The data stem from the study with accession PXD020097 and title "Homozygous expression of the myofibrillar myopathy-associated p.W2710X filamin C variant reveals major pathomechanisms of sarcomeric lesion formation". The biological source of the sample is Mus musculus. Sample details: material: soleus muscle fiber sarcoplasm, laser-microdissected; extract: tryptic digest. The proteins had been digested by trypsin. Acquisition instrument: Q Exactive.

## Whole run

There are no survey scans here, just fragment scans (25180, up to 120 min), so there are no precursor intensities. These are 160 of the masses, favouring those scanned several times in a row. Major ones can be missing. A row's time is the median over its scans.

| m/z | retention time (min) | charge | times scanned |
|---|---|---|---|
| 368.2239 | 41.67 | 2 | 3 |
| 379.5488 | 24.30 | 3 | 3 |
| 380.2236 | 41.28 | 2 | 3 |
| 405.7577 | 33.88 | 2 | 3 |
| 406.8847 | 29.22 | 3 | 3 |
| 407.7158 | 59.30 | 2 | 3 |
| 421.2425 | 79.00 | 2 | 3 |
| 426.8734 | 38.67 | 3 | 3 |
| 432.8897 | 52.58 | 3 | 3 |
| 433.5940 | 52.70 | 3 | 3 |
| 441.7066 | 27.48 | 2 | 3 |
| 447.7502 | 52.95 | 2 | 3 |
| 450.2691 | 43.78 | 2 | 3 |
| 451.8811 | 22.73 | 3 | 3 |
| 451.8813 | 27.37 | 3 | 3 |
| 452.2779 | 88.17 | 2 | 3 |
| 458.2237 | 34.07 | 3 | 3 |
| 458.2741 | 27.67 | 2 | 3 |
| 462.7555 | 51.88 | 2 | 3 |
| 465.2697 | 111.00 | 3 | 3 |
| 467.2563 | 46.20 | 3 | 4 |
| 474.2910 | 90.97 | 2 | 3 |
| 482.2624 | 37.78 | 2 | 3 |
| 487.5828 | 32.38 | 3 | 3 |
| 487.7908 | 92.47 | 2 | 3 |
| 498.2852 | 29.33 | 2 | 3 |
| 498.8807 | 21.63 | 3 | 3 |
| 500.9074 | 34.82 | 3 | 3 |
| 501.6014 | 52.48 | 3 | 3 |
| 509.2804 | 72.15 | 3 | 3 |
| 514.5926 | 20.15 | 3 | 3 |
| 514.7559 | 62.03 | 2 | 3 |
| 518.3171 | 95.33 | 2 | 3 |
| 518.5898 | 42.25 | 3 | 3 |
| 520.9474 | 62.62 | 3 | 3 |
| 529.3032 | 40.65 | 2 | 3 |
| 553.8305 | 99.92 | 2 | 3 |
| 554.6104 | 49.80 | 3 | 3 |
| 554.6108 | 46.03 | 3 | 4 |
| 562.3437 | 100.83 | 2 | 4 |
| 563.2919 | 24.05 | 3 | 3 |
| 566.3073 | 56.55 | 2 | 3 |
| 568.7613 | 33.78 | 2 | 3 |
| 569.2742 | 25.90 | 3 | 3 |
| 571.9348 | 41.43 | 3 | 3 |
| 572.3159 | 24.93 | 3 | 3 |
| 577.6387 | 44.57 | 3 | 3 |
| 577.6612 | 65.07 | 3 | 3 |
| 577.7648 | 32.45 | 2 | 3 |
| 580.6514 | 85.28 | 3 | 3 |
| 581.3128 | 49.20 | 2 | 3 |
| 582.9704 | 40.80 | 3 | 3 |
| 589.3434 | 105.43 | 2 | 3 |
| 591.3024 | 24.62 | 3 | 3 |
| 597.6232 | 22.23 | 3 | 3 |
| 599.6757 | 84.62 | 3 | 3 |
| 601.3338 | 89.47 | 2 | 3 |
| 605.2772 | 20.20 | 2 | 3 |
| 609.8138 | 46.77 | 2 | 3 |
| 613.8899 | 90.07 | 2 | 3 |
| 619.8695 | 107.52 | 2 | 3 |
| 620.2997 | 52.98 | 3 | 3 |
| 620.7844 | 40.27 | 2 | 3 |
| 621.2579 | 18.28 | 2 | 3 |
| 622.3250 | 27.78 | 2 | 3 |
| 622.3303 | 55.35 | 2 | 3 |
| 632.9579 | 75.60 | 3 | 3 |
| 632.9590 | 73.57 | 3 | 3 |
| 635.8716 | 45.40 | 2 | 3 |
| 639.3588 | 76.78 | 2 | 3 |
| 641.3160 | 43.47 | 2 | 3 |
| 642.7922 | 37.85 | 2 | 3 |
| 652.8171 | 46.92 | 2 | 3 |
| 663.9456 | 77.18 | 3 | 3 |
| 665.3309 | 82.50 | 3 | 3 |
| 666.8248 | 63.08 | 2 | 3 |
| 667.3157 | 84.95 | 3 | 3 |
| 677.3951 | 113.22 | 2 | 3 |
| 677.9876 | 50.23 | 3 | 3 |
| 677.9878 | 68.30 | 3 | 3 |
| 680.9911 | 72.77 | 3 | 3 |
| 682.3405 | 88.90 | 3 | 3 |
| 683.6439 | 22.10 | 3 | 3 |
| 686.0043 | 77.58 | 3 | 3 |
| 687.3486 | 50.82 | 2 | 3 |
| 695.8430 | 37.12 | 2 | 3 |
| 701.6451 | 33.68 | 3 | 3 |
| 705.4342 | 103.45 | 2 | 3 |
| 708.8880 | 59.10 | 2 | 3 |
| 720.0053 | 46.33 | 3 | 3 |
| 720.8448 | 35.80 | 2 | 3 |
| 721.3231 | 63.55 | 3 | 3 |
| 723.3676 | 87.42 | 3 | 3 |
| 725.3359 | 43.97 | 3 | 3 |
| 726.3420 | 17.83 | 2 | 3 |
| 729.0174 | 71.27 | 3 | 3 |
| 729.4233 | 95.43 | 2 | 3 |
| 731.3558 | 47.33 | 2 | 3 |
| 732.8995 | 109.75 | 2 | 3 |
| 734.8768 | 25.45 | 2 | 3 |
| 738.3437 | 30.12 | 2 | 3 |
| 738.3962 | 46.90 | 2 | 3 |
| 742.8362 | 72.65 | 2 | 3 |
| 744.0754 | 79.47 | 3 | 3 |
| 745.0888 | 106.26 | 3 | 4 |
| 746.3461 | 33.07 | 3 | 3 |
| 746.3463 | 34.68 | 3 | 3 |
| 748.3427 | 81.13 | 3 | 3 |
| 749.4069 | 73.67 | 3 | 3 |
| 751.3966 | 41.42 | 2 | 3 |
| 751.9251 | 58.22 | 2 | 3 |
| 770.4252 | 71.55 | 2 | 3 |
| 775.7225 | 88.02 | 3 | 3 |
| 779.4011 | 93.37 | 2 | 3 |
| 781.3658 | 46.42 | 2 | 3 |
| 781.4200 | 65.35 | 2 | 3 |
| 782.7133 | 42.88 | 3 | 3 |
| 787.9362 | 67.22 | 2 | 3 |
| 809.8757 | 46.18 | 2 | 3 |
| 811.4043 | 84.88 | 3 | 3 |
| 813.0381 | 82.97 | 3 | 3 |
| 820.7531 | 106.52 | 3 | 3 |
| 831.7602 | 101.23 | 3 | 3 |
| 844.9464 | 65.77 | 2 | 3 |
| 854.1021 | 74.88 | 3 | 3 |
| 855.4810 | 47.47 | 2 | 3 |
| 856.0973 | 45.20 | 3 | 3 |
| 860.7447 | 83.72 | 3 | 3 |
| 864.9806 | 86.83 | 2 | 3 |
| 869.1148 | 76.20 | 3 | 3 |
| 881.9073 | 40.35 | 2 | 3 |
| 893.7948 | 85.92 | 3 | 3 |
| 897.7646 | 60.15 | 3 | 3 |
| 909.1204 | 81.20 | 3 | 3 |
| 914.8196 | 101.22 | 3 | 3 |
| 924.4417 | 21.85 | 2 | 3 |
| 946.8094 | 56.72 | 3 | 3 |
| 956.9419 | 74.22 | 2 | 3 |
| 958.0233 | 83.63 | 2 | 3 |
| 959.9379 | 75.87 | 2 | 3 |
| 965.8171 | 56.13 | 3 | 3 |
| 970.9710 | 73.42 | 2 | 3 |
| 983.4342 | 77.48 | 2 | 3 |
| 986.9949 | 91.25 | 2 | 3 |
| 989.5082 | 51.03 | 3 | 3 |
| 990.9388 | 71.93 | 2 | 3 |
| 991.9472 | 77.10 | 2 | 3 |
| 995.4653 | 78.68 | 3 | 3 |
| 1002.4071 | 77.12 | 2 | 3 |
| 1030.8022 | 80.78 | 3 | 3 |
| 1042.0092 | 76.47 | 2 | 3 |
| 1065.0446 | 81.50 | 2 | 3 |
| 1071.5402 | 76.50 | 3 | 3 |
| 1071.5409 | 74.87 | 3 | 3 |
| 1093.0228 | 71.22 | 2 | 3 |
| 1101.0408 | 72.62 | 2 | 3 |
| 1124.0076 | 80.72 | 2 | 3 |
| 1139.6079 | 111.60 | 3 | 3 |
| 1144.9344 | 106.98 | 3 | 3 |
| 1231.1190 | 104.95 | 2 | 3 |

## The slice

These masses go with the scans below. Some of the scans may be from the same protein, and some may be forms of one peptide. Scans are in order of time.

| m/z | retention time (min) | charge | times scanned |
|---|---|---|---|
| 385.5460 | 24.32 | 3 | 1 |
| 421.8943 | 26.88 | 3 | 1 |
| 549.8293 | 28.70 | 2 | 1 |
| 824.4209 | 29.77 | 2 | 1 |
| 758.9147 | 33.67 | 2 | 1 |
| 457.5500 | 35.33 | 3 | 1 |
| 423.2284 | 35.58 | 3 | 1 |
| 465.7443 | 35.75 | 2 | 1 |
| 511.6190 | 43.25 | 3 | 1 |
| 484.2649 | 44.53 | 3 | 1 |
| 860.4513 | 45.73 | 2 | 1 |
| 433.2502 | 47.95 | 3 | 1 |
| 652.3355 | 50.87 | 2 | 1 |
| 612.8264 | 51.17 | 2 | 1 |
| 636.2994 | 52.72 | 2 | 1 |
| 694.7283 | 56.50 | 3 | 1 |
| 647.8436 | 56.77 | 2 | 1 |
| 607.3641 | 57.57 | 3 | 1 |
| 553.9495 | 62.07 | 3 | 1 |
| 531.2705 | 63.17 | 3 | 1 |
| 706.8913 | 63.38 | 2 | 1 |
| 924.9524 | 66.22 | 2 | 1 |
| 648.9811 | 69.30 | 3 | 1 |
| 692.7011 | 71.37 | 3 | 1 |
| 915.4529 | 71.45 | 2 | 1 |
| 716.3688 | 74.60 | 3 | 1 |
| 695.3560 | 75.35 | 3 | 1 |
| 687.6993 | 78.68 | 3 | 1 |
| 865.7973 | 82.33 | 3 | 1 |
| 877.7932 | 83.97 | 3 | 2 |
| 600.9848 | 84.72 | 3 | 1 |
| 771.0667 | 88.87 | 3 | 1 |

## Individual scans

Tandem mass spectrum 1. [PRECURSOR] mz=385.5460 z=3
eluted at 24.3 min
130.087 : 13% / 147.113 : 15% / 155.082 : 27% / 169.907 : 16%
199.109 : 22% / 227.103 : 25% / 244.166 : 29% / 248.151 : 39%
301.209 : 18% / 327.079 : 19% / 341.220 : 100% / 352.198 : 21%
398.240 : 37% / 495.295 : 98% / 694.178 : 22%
Shortlist:
1. VKVM[Oxidation]DAPGPPK, confident, 99%
What each peak is: y1-NH3 = 130.087, y1 = 147.113, int. PG = 155.082, y2 = 244.166, y5^2 = 248.151, y3 = 341.220, y4 = 398.240, y5 = 495.295

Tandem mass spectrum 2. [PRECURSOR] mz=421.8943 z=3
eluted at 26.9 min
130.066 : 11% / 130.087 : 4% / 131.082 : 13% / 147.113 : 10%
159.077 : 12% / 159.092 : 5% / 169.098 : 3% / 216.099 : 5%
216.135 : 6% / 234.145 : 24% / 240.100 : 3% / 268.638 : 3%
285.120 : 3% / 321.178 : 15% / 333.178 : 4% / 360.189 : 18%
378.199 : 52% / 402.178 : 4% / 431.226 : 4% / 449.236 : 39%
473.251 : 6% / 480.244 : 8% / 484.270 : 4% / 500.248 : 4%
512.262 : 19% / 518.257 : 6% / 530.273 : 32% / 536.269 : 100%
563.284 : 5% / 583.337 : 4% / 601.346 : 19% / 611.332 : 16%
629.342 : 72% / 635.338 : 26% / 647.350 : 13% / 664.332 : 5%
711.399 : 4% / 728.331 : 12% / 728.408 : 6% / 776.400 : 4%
Shortlist:
1. KGTWGVVSAGSSK, confident, 99%
What each peak is: y1-NH3 = 130.087, int. GT-CO = 131.082, y1 = 147.113, int. GT = 159.077, Imm-W = 159.092, b2-NH3 = 169.098, int. SAG = 216.099, y2-H2O = 216.135, y2 = 234.145, y6^2 = 268.638, y3 = 321.178, y4-H2O = 360.189, y4 = 378.199, int. GTWG = 402.178, y5-H2O = 431.226, y5 = 449.236, b4 = 473.251, b5-H2O = 512.262, y6-H2O = 518.257, b5 = 530.273, y6 = 536.269, a6 = 601.346, b6-H2O = 611.332, b6 = 629.342, y7 = 635.338, b7 = 728.408

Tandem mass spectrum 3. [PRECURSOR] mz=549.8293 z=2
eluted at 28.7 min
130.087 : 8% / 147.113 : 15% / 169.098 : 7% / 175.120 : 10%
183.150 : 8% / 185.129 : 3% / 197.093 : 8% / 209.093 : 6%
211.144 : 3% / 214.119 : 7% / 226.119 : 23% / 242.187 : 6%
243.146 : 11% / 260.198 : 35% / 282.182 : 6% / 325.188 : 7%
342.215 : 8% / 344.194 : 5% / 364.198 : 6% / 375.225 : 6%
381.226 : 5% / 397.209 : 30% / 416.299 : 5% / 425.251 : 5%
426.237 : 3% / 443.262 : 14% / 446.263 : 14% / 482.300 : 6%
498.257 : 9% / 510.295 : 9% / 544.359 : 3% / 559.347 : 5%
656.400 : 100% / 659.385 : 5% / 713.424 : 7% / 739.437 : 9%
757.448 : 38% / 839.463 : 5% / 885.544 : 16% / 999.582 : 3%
Shortlist:
1. VNKTPIADLK, confident, 99%
What each peak is: y1-NH3 = 130.087, y1 = 147.113, int. PI-CO = 183.150, int. IA = 185.129, b2-NH3 = 197.093, int. PI = 211.144, b2 = 214.119, y2-H2O = 242.187, int. NK = 243.146, y2 = 260.198, int. PIA = 282.182, b3-NH3 = 325.188, b3 = 342.215, int. NKT = 344.194, y3 = 375.225, int. PIAD = 397.209, b4-H2O = 425.251, b4-NH3 = 426.237, b4 = 443.262, y4 = 446.263, int. PIADL = 510.295, y5 = 559.347, y6 = 656.400, y7-H2O = 739.437, y7 = 757.448, b8 = 839.463, y8 = 885.544, y9 = 999.582

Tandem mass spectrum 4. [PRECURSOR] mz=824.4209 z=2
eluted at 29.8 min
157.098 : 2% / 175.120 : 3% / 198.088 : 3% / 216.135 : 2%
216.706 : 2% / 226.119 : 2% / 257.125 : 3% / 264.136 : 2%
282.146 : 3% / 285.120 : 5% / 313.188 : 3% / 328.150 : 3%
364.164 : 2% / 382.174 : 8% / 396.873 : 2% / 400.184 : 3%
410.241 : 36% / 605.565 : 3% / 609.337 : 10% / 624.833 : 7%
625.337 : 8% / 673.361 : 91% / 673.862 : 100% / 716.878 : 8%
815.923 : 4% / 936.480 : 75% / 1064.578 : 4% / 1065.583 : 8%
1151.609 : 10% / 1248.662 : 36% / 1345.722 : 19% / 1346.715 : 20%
Shortlist:
1. AGSSPPSKPTEYVTAR, confident, 99%
What each peak is: y1 = 175.120, b3-H2O = 198.088, int. SK = 216.135, int. SPP-H2O = 264.136, int. SPP = 282.146, b4-H2O = 285.120, int. PSK = 313.188, int. PTE = 328.150, b5-H2O = 382.174, b5 = 400.184, int. PPSK = 410.241, y5 = 609.337, y11^2 = 624.833, y11^2 M+1 = 625.337, y12^2 = 673.361, y12^2 M+1 = 673.862, y13^2 = 716.878, y8 = 936.480, y9 = 1064.578, y10 = 1151.609, y11 = 1248.662, y12 = 1345.722, y12 M+1 = 1346.715

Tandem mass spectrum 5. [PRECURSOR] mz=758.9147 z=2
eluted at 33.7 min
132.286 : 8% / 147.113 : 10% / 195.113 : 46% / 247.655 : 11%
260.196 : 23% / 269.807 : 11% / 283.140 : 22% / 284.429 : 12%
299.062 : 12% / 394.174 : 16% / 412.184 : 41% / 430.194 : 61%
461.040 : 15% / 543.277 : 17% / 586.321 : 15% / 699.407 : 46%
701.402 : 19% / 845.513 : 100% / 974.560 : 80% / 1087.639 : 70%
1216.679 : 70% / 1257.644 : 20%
Shortlist:
1. DGKELEGTGKLEIK, confident, 99%
What each peak is: y1 = 147.113, y2 = 260.196, b3-H2O = 283.140, b4-H2O = 412.184, b4 = 430.194, b5 = 543.277, y13^2 = 701.402, y8 = 845.513, y9 = 974.560, y10 = 1087.639, y11 = 1216.679, b12 = 1257.644

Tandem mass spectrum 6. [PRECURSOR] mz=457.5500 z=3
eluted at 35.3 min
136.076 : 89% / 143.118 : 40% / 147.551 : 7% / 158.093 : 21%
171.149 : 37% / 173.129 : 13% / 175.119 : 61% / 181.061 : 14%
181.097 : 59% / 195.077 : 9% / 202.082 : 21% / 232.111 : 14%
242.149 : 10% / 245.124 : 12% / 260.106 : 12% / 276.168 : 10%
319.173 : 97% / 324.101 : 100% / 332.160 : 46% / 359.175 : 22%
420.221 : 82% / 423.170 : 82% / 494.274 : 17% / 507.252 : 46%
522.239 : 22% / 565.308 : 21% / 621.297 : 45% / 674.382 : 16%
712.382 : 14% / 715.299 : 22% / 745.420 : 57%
Shortlist:
1. YC[Carbamidomethyl]VVVENSTGSR, confident, 99%
What each peak is: Imm-Y = 136.076, y1-NH3 = 158.093, y1 = 175.119, int. NS = 202.082, int. C[Carbamidomethyl]V-CO = 232.111, y2-NH3 = 245.124, int. C[Carbamidomethyl]V = 260.106, y3 = 319.173, b2 = 324.101, int. C[Carbamidomethyl]VV = 359.175, y4 = 420.221, b3 = 423.170, y5 = 507.252, b4 = 522.239

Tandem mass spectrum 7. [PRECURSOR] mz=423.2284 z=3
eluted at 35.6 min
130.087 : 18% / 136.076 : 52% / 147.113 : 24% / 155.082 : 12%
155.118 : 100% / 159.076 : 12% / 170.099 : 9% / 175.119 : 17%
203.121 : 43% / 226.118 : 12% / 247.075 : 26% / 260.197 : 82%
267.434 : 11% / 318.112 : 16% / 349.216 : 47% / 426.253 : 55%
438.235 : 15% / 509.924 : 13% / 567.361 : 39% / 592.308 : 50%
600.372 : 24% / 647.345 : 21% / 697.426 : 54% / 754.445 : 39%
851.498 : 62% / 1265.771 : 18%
Shortlist:
1. VMDAPGPPKDLK, confident, 99%
What each peak is: y1-NH3 = 130.087, y1 = 147.113, int. PG = 155.082, a2 = 203.121, int. APG = 226.118, int. MD = 247.075, y2 = 260.197, int. MDA = 318.112, y6^2 = 349.216, y8^2 = 426.253, int. PPKD = 438.235, int. PGPPKD = 592.308, y5 = 600.372, y6 = 697.426, y7 = 754.445, y8 = 851.498

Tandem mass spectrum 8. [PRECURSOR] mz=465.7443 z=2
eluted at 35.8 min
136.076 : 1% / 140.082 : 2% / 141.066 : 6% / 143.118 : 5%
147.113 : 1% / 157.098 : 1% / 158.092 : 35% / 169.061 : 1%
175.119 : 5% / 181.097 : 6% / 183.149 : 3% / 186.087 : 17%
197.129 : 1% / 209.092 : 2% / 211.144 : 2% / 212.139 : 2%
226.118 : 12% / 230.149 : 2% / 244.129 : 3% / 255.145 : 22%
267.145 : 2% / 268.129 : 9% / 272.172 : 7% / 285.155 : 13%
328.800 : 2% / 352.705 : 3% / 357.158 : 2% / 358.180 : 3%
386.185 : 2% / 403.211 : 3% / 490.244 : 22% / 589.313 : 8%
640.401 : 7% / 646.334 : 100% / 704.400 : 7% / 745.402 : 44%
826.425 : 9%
Shortlist:
1. NAVGVSMPR, confident, 99%
What each peak is: int. VG = 157.098, a2 = 158.092, b2-NH3 = 169.061, y1 = 175.119, b2 = 186.087, int. GVS-H2O = 226.118, int. GVS = 244.129, y2-NH3 = 255.145, b3-H2O = 267.145, b3-NH3 = 268.129, y2 = 272.172, b3 = 285.155, y3-NH3 = 386.185, y3 = 403.211, y4 = 490.244, y5 = 589.313, y6 = 646.334, y7 = 745.402

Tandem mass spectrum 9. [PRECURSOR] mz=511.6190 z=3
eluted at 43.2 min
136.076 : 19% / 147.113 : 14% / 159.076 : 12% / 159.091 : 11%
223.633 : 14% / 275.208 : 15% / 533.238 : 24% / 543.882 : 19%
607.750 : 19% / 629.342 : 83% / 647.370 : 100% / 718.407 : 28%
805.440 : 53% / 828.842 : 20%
Shortlist:
1. KGTWGVVSAGSSK[Formyl]LK, unlikely, 35%
What each peak is: y1 = 147.113, int. GT = 159.076, Imm-W = 159.091, b6 = 629.342, y6 = 647.370, y7 = 718.407, y8 = 805.440

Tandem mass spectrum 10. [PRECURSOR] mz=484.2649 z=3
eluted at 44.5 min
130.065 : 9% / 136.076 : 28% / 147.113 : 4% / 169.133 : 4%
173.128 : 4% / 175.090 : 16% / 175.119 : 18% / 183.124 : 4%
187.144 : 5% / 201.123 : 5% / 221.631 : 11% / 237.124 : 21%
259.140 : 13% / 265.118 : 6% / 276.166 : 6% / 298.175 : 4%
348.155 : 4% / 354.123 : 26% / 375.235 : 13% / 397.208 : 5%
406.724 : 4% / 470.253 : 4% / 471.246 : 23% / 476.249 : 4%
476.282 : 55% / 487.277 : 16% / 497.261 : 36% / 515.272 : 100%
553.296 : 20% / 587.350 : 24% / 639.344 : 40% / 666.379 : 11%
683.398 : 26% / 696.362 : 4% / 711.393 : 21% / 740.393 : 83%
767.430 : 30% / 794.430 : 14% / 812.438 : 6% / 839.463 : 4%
Shortlist:
1. RAWTPVTYTVTR, confident, 99%
What each peak is: Imm-Y = 136.076, int. VT-CO = 173.128, y1 = 175.119, int. VT = 201.123, int. TY-CO = 237.124, y2-NH3 = 259.140, int. TY = 265.118, y2 = 276.166, int. TPV = 298.175, y3 = 375.235, b7^2 = 406.724, y4 = 476.282, a4 = 487.277, b4-H2O = 497.261, b4 = 515.272, y5 = 639.344, a6 = 683.398, b6 = 711.393, y6 = 740.393, b7-H2O = 794.430, b7 = 812.438, y7 = 839.463
Likely co-fragmented peptide: AMTLGVSYK [z=2] - y1 = 147.113, y3 = 397.208, y5 = 553.296, y6 = 666.379, y7 = 767.430

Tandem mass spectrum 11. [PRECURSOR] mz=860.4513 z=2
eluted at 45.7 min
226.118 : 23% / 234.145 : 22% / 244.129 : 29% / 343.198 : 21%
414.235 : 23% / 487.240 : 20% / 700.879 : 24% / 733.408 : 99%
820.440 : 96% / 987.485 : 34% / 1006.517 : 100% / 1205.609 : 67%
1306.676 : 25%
Shortlist:
1. KDVATAQWSPLSTTSK, confident, 99%
What each peak is: b2-H2O = 226.118, y2 = 234.145, b2 = 244.129, b3 = 343.198, b4 = 414.235, y7 = 733.408, y8 = 820.440, b9 = 987.485, y9 = 1006.517, y11 = 1205.609

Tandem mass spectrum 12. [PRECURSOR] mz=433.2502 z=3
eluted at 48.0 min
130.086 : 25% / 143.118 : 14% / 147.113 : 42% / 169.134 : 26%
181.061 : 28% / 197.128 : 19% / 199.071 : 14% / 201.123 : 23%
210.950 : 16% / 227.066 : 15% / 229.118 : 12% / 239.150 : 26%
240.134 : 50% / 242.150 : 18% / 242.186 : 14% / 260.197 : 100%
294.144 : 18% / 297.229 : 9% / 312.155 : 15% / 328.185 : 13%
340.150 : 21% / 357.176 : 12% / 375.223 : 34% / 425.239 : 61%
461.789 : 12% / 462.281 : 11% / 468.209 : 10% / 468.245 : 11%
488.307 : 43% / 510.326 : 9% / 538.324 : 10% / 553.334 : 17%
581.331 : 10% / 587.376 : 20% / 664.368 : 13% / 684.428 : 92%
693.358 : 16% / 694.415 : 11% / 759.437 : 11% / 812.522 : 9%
Shortlist:
1. EDLQKPVLDLK, confident, 99%
What each peak is: y1-NH3 = 130.086, y1 = 147.113, int. PV-CO = 169.134, int. PV = 197.128, int. DL-CO = 201.123, b2-H2O = 227.066, int. DL = 229.118, int. LQ = 242.150, y2-H2O = 242.186, y2 = 260.197, int. VLD = 328.185, b3-H2O = 340.150, int. DLQ = 357.176, y3 = 375.223, int. PVLD = 425.239, y8-H2O^2 = 461.789, y8-NH3^2 = 462.281, b4-H2O = 468.209, y4 = 488.307, int. PVLDL = 538.324, y5 = 587.376, y6 = 684.428, b6-H2O = 693.358, y7 = 812.522

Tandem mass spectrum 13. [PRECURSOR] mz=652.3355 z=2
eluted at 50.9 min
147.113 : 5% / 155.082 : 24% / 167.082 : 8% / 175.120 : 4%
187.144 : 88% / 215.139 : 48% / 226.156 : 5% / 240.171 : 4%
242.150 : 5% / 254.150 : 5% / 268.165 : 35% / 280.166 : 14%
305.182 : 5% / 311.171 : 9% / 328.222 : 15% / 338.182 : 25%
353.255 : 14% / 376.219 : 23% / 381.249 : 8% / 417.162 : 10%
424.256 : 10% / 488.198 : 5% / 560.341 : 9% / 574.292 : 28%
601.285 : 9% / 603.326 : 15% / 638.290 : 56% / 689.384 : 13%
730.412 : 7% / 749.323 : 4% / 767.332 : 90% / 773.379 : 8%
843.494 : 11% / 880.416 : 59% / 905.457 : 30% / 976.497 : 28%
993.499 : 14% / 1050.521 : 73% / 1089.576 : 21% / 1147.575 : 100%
Shortlist:
1. [Carbamidomethyl]-VPGLIEGNEYR, probable, 85%
What each peak is: int. PG = 155.082, y1 = 175.120, a2 = 226.156, b2 = 254.150, int. PGL = 268.165, b3 = 311.171, y2 = 338.182, int. PGLI = 381.249, b4 = 424.256, y10^2 = 574.292, y5 = 638.290, y6-H2O = 749.323, y6 = 767.332, y7 = 880.416, y8 = 993.499, y9 = 1050.521, y10 = 1147.575

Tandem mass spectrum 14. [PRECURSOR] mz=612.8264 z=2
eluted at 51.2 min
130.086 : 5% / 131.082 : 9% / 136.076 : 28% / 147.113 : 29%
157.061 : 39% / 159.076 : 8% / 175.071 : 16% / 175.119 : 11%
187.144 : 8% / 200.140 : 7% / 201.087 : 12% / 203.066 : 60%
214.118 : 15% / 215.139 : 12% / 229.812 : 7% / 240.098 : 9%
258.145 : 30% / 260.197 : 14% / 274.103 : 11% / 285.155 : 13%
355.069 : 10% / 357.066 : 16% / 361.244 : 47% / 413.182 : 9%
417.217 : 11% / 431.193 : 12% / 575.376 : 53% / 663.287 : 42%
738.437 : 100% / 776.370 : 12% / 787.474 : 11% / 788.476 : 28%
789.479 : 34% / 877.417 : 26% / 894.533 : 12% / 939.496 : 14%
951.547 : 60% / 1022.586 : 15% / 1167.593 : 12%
Shortlist:
1. SDAGK[Formyl]YTITLK, probable, 90%
What each peak is: y1-NH3 = 130.086, Imm-Y = 136.076, y1 = 147.113, a2 = 175.071, int. TI-CO = 187.144, b2 = 203.066, int. GK[Formyl] = 214.118, int. TI = 215.139, y2 = 260.197, b3 = 274.103, int. AGK[Formyl] = 285.155, y3 = 361.244, y5 = 575.376, y6 = 738.437, y7 = 894.533, y8 = 951.547, y9 = 1022.586

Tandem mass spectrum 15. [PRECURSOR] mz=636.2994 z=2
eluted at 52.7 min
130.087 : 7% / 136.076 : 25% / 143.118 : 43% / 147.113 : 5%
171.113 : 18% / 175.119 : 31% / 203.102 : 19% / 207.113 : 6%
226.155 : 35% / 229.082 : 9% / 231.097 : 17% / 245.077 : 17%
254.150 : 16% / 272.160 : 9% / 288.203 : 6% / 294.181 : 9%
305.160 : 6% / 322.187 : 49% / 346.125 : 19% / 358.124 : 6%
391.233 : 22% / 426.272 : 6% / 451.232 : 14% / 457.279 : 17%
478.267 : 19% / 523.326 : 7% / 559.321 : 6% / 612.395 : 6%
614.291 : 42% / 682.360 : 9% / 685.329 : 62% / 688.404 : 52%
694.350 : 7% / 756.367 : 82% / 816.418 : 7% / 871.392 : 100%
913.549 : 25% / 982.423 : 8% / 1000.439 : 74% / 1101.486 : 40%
Shortlist:
1. GLTEDAAYEFR, confident, 99%
What each peak is: Imm-Y = 136.076, a2 = 143.118, b2 = 171.113, y1 = 175.119, int. TE-CO = 203.102, int. TE = 231.097, int. ED = 245.077, b3-H2O = 254.150, b3 = 272.160, y2-NH3 = 305.160, y2 = 322.187, int. TED = 346.125, y3 = 451.232, y4 = 614.291, y5 = 685.329, y6 = 756.367, y7 = 871.392, y8-H2O = 982.423, y8 = 1000.439, y9 = 1101.486

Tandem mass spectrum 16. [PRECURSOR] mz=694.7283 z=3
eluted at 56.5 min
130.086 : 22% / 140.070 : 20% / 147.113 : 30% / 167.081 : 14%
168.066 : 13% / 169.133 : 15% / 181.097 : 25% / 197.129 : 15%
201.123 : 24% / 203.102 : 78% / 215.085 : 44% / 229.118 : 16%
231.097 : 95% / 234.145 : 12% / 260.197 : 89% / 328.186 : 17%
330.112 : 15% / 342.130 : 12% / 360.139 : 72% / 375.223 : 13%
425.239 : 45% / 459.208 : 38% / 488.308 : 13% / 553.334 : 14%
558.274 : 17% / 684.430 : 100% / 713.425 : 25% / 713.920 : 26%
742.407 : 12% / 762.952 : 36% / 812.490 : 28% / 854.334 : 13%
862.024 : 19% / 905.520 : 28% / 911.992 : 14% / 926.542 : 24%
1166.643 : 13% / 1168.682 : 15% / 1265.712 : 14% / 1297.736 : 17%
Relative to scan 12, this peptide measures about 784.43 Da heavier. Recurring here: scan 12's y1, y2, y3, y4 and y6.
Shortlist:
1. TEEVVVKEDLQKPVLDLK, confident, 99%
What each peak is: y1-NH3 = 130.086, y1 = 147.113, int. PV-CO = 169.133, int. PV = 197.129, int. EV-CO = 201.123, a2 = 203.102, int. EV = 229.118, b2 = 231.097, y2 = 260.197, int. EVV = 328.186, b3-H2O = 342.130, b3 = 360.139, y3 = 375.223, int. PVLD = 425.239, b4 = 459.208, y4 = 488.308, b5 = 558.274, y6 = 684.430, y12^2 = 713.425, y13^2 = 762.952, y14^2 = 812.490, y15^2 = 862.024, b16^2 = 911.992, y16^2 = 926.542, y10 = 1168.682, y11 = 1297.736

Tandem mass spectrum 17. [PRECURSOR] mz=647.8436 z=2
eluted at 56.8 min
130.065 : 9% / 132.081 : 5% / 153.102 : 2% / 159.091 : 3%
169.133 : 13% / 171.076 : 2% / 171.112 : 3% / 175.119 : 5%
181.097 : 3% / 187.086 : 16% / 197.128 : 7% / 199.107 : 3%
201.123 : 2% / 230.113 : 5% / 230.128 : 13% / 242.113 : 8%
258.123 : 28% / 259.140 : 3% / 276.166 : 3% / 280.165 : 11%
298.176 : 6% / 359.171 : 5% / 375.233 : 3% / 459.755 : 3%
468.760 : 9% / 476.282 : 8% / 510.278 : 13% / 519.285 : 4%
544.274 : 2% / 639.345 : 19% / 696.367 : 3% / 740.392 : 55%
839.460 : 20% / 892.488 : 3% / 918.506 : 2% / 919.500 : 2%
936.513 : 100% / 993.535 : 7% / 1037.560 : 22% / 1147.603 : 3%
Against scan 10, this peptide measures about 156.10 Da lighter. The peaks in common include scan 10's y1, y2, y3, y4, y5, y6 and y7. Shifted by that mass: that scan's b4 to 359.171 (b3 here).
Shortlist:
1. AWTPVTYTVTR, confident, 99%
What each peak is: Imm-W = 159.091, int. PV-CO = 169.133, int. TP-CO = 171.112, y1 = 175.119, int. TP-H2O = 181.097, int. PV = 197.128, int. TP = 199.107, int. VT = 201.123, a2 = 230.128, b2 = 258.123, y2-NH3 = 259.140, y2 = 276.166, int. TPV-H2O = 280.165, int. TPV = 298.176, b3 = 359.171, y3 = 375.233, y8-H2O^2 = 459.755, y8^2 = 468.760, y4 = 476.282, y9-H2O^2 = 510.278, y9^2 = 519.285, y5 = 639.345, y6 = 740.392, y7 = 839.460, y8-H2O = 918.506, y8 = 936.513, y9 = 1037.560

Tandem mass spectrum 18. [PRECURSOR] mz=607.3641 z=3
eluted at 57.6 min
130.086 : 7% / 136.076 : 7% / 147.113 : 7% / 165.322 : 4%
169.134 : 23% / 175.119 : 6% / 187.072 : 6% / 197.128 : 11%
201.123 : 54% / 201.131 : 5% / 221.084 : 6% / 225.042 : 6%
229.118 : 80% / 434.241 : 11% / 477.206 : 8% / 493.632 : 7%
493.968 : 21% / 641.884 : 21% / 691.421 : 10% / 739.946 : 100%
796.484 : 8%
Shortlist:
1. VEIPVLGRPKPTVTWK, probable, 90%
What each peak is: y1-NH3 = 130.086, y1 = 147.113, int. PV-CO = 169.134, int. PV = 197.128, a2 = 201.123, b2 = 229.118, y3 = 434.241, y13^3 = 493.632, y11^2 = 641.884, y12^2 = 691.421, y13^2 = 739.946, y14^2 = 796.484

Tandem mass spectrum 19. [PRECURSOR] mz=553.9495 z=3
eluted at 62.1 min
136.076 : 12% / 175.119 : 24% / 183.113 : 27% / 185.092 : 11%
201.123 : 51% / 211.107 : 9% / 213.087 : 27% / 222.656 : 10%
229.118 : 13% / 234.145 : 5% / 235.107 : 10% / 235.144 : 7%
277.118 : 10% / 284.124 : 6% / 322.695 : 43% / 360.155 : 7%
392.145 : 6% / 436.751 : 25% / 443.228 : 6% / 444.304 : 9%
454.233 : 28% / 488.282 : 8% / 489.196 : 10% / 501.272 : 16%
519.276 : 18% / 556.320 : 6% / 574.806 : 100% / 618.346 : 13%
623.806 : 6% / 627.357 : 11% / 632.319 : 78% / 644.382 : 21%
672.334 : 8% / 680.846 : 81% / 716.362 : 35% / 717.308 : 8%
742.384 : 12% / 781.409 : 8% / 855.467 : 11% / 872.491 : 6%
Shortlist:
1. EVAPDFELDAELRR, confident, 99%
What each peak is: y1 = 175.119, int. PD-CO = 185.092, a2 = 201.123, b2-H2O = 211.107, int. PD = 213.087, y3^2 = 222.656, b2 = 229.118, int. FE = 277.118, int. APD = 284.124, y5^2 = 322.695, int. PDF = 360.155, int. DFE = 392.145, y7^2 = 436.751, y3 = 444.304, y11^3 = 454.233, int. PDFE = 489.196, y8^2 = 501.272, y4-NH3 = 556.320, y9^2 = 574.806, y10-NH3^2 = 623.806, y5-NH3 = 627.357, y10^2 = 632.319, y5 = 644.382, y11-NH3^2 = 672.334, y11^2 = 680.846, y12^2 = 716.362, int. PDFELD = 717.308, y6-NH3 = 742.384, y7-NH3 = 855.467, y7 = 872.491

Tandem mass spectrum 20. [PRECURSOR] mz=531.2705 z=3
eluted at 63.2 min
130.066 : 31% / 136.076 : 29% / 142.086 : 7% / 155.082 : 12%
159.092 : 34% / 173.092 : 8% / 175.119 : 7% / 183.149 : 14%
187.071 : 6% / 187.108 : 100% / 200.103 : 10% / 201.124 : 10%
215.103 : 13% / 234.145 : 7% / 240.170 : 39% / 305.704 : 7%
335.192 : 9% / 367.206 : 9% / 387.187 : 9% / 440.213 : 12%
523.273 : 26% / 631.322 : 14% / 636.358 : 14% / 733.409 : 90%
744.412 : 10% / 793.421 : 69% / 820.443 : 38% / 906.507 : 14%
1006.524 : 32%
Compared with scan 11, this peptide measures about 128.10 Da lighter. Shared peaks include that scan's y2, y7, y8 and y9. Moved by the same mass: that scan's b3 to 215.103 (b2 here).
Shortlist:
1. DVATAQWSPLSTTSK, confident, 99%
What each peak is: int. AT-H2O = 155.082, y3-H2O^2 = 159.092, int. AT = 173.092, a2 = 187.108, int. AQ = 200.103, int. LS = 201.124, b2 = 215.103, y2 = 234.145, y3 = 335.192, y7^2 = 367.206, b4 = 387.187, b5-H2O = 440.213, y5 = 523.273, y6 = 636.358, y7 = 733.409, y8 = 820.443, y9 = 1006.524

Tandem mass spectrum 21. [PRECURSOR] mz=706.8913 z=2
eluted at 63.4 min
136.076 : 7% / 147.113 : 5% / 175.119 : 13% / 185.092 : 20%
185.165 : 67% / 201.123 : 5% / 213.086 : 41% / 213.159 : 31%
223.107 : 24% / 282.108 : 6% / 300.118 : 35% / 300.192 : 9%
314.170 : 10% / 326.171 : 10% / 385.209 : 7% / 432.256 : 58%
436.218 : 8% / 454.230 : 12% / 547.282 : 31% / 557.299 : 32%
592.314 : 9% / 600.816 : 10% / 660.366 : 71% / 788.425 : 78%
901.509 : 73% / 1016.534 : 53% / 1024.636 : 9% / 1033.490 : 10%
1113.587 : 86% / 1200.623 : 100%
Shortlist:
1. IVSPDLQLDASVR, confident, 99%
What each peak is: y1 = 175.119, int. SP = 185.092, a2 = 185.165, int. PD = 213.086, b2 = 213.159, int. SPD-H2O = 282.108, int. SPD = 300.118, b3 = 300.192, int. PDL = 326.171, y4 = 432.256, int. PDLQ = 454.230, y5 = 547.282, y10^2 = 557.299, y11^2 = 600.816, y6 = 660.366, y7 = 788.425, y8 = 901.509, y9 = 1016.534, y10 = 1113.587, y11 = 1200.623

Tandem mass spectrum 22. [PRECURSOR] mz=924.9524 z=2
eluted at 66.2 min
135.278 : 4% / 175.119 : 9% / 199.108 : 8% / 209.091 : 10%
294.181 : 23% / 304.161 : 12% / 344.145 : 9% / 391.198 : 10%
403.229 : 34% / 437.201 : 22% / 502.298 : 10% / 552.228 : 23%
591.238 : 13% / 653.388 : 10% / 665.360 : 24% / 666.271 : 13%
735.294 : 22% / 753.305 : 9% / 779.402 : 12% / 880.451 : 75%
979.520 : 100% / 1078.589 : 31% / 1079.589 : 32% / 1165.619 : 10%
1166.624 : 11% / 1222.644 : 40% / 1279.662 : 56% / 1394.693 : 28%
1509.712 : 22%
Shortlist:
1. EPLDDGGSVVTNYVVER, confident, 99%
What each peak is: y1 = 175.119, a2 = 199.108, b2-H2O = 209.091, y2 = 304.161, int. LDD = 344.145, y3 = 403.229, b4-H2O = 437.201, y4 = 502.298, b5-H2O = 552.228, y5 = 665.360, b7-H2O = 666.271, b8-H2O = 753.305, y6 = 779.402, y7 = 880.451, y8 = 979.520, y9 = 1078.589, y9 M+1 = 1079.589, y10 = 1165.619, y10 M+1 = 1166.624, y11 = 1222.644, y12 = 1279.662, y13 = 1394.693, y14 = 1509.712

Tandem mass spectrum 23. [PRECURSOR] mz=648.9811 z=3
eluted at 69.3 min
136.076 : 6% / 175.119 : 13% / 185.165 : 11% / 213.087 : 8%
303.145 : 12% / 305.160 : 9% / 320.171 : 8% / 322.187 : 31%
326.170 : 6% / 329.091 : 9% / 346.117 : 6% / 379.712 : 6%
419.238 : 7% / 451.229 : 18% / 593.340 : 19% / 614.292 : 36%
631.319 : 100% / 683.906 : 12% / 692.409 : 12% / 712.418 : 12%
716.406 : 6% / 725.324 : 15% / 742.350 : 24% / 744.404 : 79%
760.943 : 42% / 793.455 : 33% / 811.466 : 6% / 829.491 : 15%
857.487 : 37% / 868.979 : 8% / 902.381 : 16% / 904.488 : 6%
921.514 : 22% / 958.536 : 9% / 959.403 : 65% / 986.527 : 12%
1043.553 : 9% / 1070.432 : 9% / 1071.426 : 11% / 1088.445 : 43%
Shortlist:
1. YRVPDLLEGC[Carbamidomethyl]QYEFR, confident, 99%
What each peak is: Imm-Y = 136.076, y1 = 175.119, int. PD = 213.087, b2-NH3 = 303.145, y2-NH3 = 305.160, b2 = 320.171, y2 = 322.187, int. PDL = 326.170, int. GC[Carbamidomethyl]Q = 346.117, b3 = 419.238, y3 = 451.229, y4 = 614.292, b5 = 631.319, a6 = 716.406, y5-NH3 = 725.324, y5 = 742.350, b6 = 744.404, a7 = 829.491, b7 = 857.487, y6 = 902.381, a8 = 958.536, y7 = 959.403, b8 = 986.527, b9 = 1043.553, y8-H2O = 1070.432, y8-NH3 = 1071.426, y8 = 1088.445

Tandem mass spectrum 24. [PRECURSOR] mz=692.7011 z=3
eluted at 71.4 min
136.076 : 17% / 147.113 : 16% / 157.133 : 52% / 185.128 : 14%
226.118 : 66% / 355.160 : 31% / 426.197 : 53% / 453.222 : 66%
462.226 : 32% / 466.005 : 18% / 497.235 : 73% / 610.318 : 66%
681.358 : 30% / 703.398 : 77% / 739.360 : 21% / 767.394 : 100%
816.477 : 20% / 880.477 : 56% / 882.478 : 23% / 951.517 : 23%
Shortlist:
1. ALPQEAAIETTAISSSM[Oxidation]VIK, probable, 90%
What each peak is: y1 = 147.113, a2 = 157.133, b2 = 185.128, int. PQ = 226.118, int. PQE = 355.160, int. PQEA = 426.197, int. PQEAA = 497.235, b6 = 610.318, b7 = 681.358, y7-CH4SO = 703.398, y7 = 767.394, y8-CH4SO = 816.477, y8 = 880.477, y9 = 951.517

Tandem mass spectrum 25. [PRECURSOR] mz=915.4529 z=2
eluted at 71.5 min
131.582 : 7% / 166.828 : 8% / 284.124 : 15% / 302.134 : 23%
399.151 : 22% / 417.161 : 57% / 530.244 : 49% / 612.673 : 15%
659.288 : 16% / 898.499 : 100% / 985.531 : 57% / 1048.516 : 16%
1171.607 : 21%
Shortlist:
1. [Formyl]-SSVDLEWSPPLKDGGSK, possible, 40%
What each peak is: b3-H2O = 284.124, b3 = 302.134, b4-H2O = 399.151, b4 = 417.161, b5 = 530.244, b6 = 659.288, y9 = 898.499, y10 = 985.531, y11 = 1171.607

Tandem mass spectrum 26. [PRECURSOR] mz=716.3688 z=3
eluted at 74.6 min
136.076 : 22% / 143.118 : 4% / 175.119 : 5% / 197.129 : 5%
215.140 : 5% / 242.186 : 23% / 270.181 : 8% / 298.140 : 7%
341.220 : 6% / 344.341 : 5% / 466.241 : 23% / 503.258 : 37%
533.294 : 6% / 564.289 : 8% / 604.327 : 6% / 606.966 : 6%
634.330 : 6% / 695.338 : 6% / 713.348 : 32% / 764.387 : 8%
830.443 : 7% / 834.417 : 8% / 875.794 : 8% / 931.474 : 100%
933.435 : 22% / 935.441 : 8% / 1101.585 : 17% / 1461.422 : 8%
Shortlist:
1. [Carbamidomethyl]-VLAENEYGIGLPAETAESVK, possible, 40%
What each peak is: Imm-Y = 136.076, a2 = 242.186, b2 = 270.181, int. PAE = 298.140, b3 = 341.220, y9^2 = 466.241, y5 = 533.294, b6-H2O = 695.338, b6 = 713.348, y8 = 834.417, y9 = 931.474, b8 = 933.435, y11 = 1101.585

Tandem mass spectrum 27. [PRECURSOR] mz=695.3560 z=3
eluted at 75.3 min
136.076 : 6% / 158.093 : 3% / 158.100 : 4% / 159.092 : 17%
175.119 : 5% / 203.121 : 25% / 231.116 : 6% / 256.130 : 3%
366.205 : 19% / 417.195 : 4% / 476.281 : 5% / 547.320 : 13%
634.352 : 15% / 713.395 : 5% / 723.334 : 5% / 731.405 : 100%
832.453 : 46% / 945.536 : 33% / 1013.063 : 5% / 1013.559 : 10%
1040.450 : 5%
Shortlist:
1. MVWSTYSANVLTPSATVTR, confident, 99%
What each peak is: Imm-Y = 136.076, y1-NH3 = 158.093, Imm-W = 159.092, y1 = 175.119, a2 = 203.121, b2 = 231.116, int. PSA = 256.130, y7^2 = 366.205, b3 = 417.195, y4 = 476.281, y5 = 547.320, y6 = 634.352, y7-H2O = 713.395, y7 = 731.405, y8 = 832.453, y9 = 945.536, b9 = 1040.450

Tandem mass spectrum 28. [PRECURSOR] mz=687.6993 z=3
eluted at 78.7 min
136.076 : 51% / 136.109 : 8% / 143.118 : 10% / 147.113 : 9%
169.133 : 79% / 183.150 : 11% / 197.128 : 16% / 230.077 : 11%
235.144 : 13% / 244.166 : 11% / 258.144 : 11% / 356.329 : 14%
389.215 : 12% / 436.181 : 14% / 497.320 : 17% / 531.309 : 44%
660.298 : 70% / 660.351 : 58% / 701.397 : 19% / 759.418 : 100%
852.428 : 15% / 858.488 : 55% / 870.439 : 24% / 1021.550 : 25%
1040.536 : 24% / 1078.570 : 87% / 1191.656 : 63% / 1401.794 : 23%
Shortlist:
1. PVYDGGAPIIGYVVEMRPK, confident, 99%
What each peak is: Imm-Y = 136.076, y1 = 147.113, a2 = 169.133, b2 = 197.128, int. DGG = 230.077, y2 = 244.166, y4 = 531.309, b7 = 660.298, y5 = 660.351, y12^2 = 701.397, y6 = 759.418, b9-H2O = 852.428, y7 = 858.488, b9 = 870.439, y8 = 1021.550, b11 = 1040.536, y9 = 1078.570, y10 = 1191.656, y12 = 1401.794

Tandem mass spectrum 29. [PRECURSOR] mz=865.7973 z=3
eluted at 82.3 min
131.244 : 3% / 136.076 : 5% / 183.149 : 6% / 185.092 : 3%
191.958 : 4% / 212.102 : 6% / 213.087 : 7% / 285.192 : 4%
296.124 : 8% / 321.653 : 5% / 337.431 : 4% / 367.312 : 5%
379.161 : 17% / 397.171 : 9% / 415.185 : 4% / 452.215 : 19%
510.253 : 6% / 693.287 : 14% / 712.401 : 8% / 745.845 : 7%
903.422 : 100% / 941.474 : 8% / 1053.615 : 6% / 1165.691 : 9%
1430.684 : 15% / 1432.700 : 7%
Shortlist:
1. [Carbamidomethyl]-VKAENIIGLGLPDTTIPIEC[Carbamidomethyl]QEK, unlikely, 30%
2. VK[Carbamidomethyl]AENIIGLGLPDTTIPIEC[Carbamidomethyl]QEK, unlikely, 5%
What each peak is under the best match: int. PD-CO = 185.092, int. PD = 213.087, b2 = 285.192, y7^2 = 452.215, y5 = 693.287, b6 = 712.401, y7 = 903.422, b11 = 1165.691, y12 = 1430.684

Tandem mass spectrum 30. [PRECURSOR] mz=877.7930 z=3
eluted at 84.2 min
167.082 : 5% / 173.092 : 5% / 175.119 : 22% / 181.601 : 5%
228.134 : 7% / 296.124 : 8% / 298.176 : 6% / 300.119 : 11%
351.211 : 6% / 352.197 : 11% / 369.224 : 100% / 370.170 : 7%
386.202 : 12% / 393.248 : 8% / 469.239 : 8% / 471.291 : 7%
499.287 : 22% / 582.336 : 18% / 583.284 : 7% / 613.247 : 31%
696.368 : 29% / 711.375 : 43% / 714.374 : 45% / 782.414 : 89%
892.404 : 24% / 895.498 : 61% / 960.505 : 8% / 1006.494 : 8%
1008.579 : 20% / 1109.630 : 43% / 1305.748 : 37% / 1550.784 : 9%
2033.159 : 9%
Shortlist:
1. TAVNISQPSEPSDPVTILAENVPPR, confident, 99%
What each peak is: b2 = 173.092, y1 = 175.119, int. NI = 228.134, int. PVT = 298.176, int. PSD = 300.119, y3-H2O = 351.211, y3-NH3 = 352.197, y3 = 369.224, b4 = 386.202, a5 = 471.291, b5 = 499.287, y5 = 582.336, int. PSEPSD = 613.247, b7-H2O = 696.368, y6 = 711.375, b7 = 714.374, y7 = 782.414, y8 = 895.498, y9 = 1008.579, y10 = 1109.630, y12 = 1305.748

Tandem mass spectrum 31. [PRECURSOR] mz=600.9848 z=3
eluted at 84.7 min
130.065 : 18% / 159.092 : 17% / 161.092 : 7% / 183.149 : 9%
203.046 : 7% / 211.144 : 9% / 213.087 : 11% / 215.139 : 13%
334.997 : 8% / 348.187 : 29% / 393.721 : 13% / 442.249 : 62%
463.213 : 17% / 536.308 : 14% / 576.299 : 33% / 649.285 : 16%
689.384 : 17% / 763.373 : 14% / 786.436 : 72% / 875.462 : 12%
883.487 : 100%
Shortlist:
1. TSVTLTWEPPLLDGGSK, probable, 90%
What each peak is: Imm-W = 159.092, a2 = 161.092, int. PL-CO = 183.149, int. PL = 211.144, int. TL = 215.139, y4 = 348.187, y8^2 = 393.721, y9^2 = 442.249, y5 = 463.213, int. PPLLD = 536.308, y6 = 576.299, y7 = 689.384, y8 = 786.436, y9 = 883.487

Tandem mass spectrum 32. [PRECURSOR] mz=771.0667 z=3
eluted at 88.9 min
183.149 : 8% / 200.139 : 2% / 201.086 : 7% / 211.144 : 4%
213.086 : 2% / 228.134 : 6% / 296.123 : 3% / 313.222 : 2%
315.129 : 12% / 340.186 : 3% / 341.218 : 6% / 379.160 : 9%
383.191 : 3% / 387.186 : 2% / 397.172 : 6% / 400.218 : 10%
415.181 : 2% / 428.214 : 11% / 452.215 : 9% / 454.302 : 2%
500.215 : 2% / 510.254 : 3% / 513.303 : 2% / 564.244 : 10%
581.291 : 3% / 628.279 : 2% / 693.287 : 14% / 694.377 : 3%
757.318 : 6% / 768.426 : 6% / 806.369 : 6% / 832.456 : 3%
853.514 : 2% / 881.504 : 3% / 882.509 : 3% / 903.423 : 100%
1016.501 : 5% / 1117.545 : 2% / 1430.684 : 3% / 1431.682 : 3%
Shortlist:
1. AENIIGLGLPDTTIPIEC[Carbamidomethyl]QEK, confident, 99%
What each peak is: int. LP-CO = 183.149, int. NI-CO = 200.139, b2 = 201.086, int. LP = 211.144, int. PD = 213.086, int. NI = 228.134, b3 = 315.129, int. PIE = 340.186, int. NII = 341.218, int. GLPD = 383.191, y3-NH3 = 387.186, a4 = 400.218, int. PDTT = 415.181, b4 = 428.214, y7^2 = 452.215, int. PIEC[Carbamidomethyl] = 500.215, y4 = 564.244, b6-NH3 = 581.291, int. PIEC[Carbamidomethyl]Q = 628.279, y5 = 693.287, b7-NH3 = 694.377, int. PIEC[Carbamidomethyl]QE = 757.318, b8 = 768.426, y6 = 806.369, a9 = 853.514, b9 = 881.504, y7 = 903.423, y8 = 1016.501, y9 = 1117.545, y12 = 1430.684, y12 M+1 = 1431.682

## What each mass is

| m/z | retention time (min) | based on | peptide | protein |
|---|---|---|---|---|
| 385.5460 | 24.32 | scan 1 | VKVM[Oxidation]DAPGPPK | Ttn |
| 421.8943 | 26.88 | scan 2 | KGTWGVVSAGSSK | Ttn |
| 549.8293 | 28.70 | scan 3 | VNKTPIADLK | Ttn |
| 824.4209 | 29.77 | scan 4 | AGSSPPSKPTEYVTAR | Ttn |
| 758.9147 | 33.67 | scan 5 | DGKELEGTGKLEIK | Ttn |
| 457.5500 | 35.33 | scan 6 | YC[Carbamidomethyl]VVVENSTGSR | Ttn |
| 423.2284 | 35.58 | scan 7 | VMDAPGPPKDLK | Ttn |
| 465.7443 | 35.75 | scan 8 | NAVGVSMPR | Ttn |
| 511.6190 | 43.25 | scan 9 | KGTWGVVSAGSSK[Formyl]LK (only a guess) | Ttn, if the peptide is right |
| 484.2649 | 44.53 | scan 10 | RAWTPVTYTVTR | Ttn |
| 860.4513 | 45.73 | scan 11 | KDVATAQWSPLSTTSK | Ttn |
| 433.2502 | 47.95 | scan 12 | EDLQKPVLDLK | Ttn |
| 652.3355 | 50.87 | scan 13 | [Carbamidomethyl]-VPGLIEGNEYR | Ttn |
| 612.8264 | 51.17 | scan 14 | SDAGK[Formyl]YTITLK | Ttn |
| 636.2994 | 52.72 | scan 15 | GLTEDAAYEFR | Ttn |
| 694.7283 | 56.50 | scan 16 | TEEVVVKEDLQKPVLDLK | Ttn |
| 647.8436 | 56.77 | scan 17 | AWTPVTYTVTR | Ttn |
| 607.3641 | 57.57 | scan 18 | VEIPVLGRPKPTVTWK | Ttn |
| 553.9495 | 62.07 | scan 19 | EVAPDFELDAELRR | Ttn |
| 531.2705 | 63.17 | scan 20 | DVATAQWSPLSTTSK | Ttn |
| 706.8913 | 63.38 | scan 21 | IVSPDLQLDASVR | Ttn |
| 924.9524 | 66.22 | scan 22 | EPLDDGGSVVTNYVVER | Ttn |
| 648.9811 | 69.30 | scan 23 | YRVPDLLEGC[Carbamidomethyl]QYEFR | Ttn |
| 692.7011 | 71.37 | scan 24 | ALPQEAAIETTAISSSM[Oxidation]VIK | Ttn |
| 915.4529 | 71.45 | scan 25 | [Formyl]-SSVDLEWSPPLKDGGSK (only a guess) | Ttn, if the peptide is right |
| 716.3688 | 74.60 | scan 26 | [Carbamidomethyl]-VLAENEYGIGLPAETAESVK (only a guess) | Ttn, if the peptide is right |
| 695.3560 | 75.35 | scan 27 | MVWSTYSANVLTPSATVTR | Ttn |
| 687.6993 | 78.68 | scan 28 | PVYDGGAPIIGYVVEMRPK | Ttn |
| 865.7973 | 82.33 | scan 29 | [Carbamidomethyl]-VKAENIIGLGLPDTTIPIEC[Carbamidomethyl]QEK (only a guess) | Ttn, if the peptide is right |
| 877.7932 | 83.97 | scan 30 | TAVNISQPSEPSDPVTILAENVPPR | Ttn |
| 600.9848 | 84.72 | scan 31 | TSVTLTWEPPLLDGGSK | Ttn |
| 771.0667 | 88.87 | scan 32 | AENIIGLGLPDTTIPIEC[Carbamidomethyl]QEK | Ttn |

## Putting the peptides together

- Scans 1, 2, 3, 4, 5, 6, 7, 8, 10, 11, 12, 13, 14, 15, 16, 17, 18, 19, 20, 21, 22, 23, 24, 27, 28, 30, 31 and 32: 28 peptides of Titin (Ttn, A2ASS6). These scans cover residues 17695-17708, 18308-18320, 18353-18372, 18450-18461, 18678-18689, 18860-18874, 19121-19153, 19273-19293, 19437-19449, 19541-19550, 19655-19665, 19978-19995, 20130-20148, 20309-20327, 20666-20674, 20961-20976, 21059-21083, 21837-21847, 22560-22573, 22874-22889, 23209-23219, 23287-23300 and 23755-23771 of its 35213 residues. Scans 9, 25, 26 and 29 may belong here too.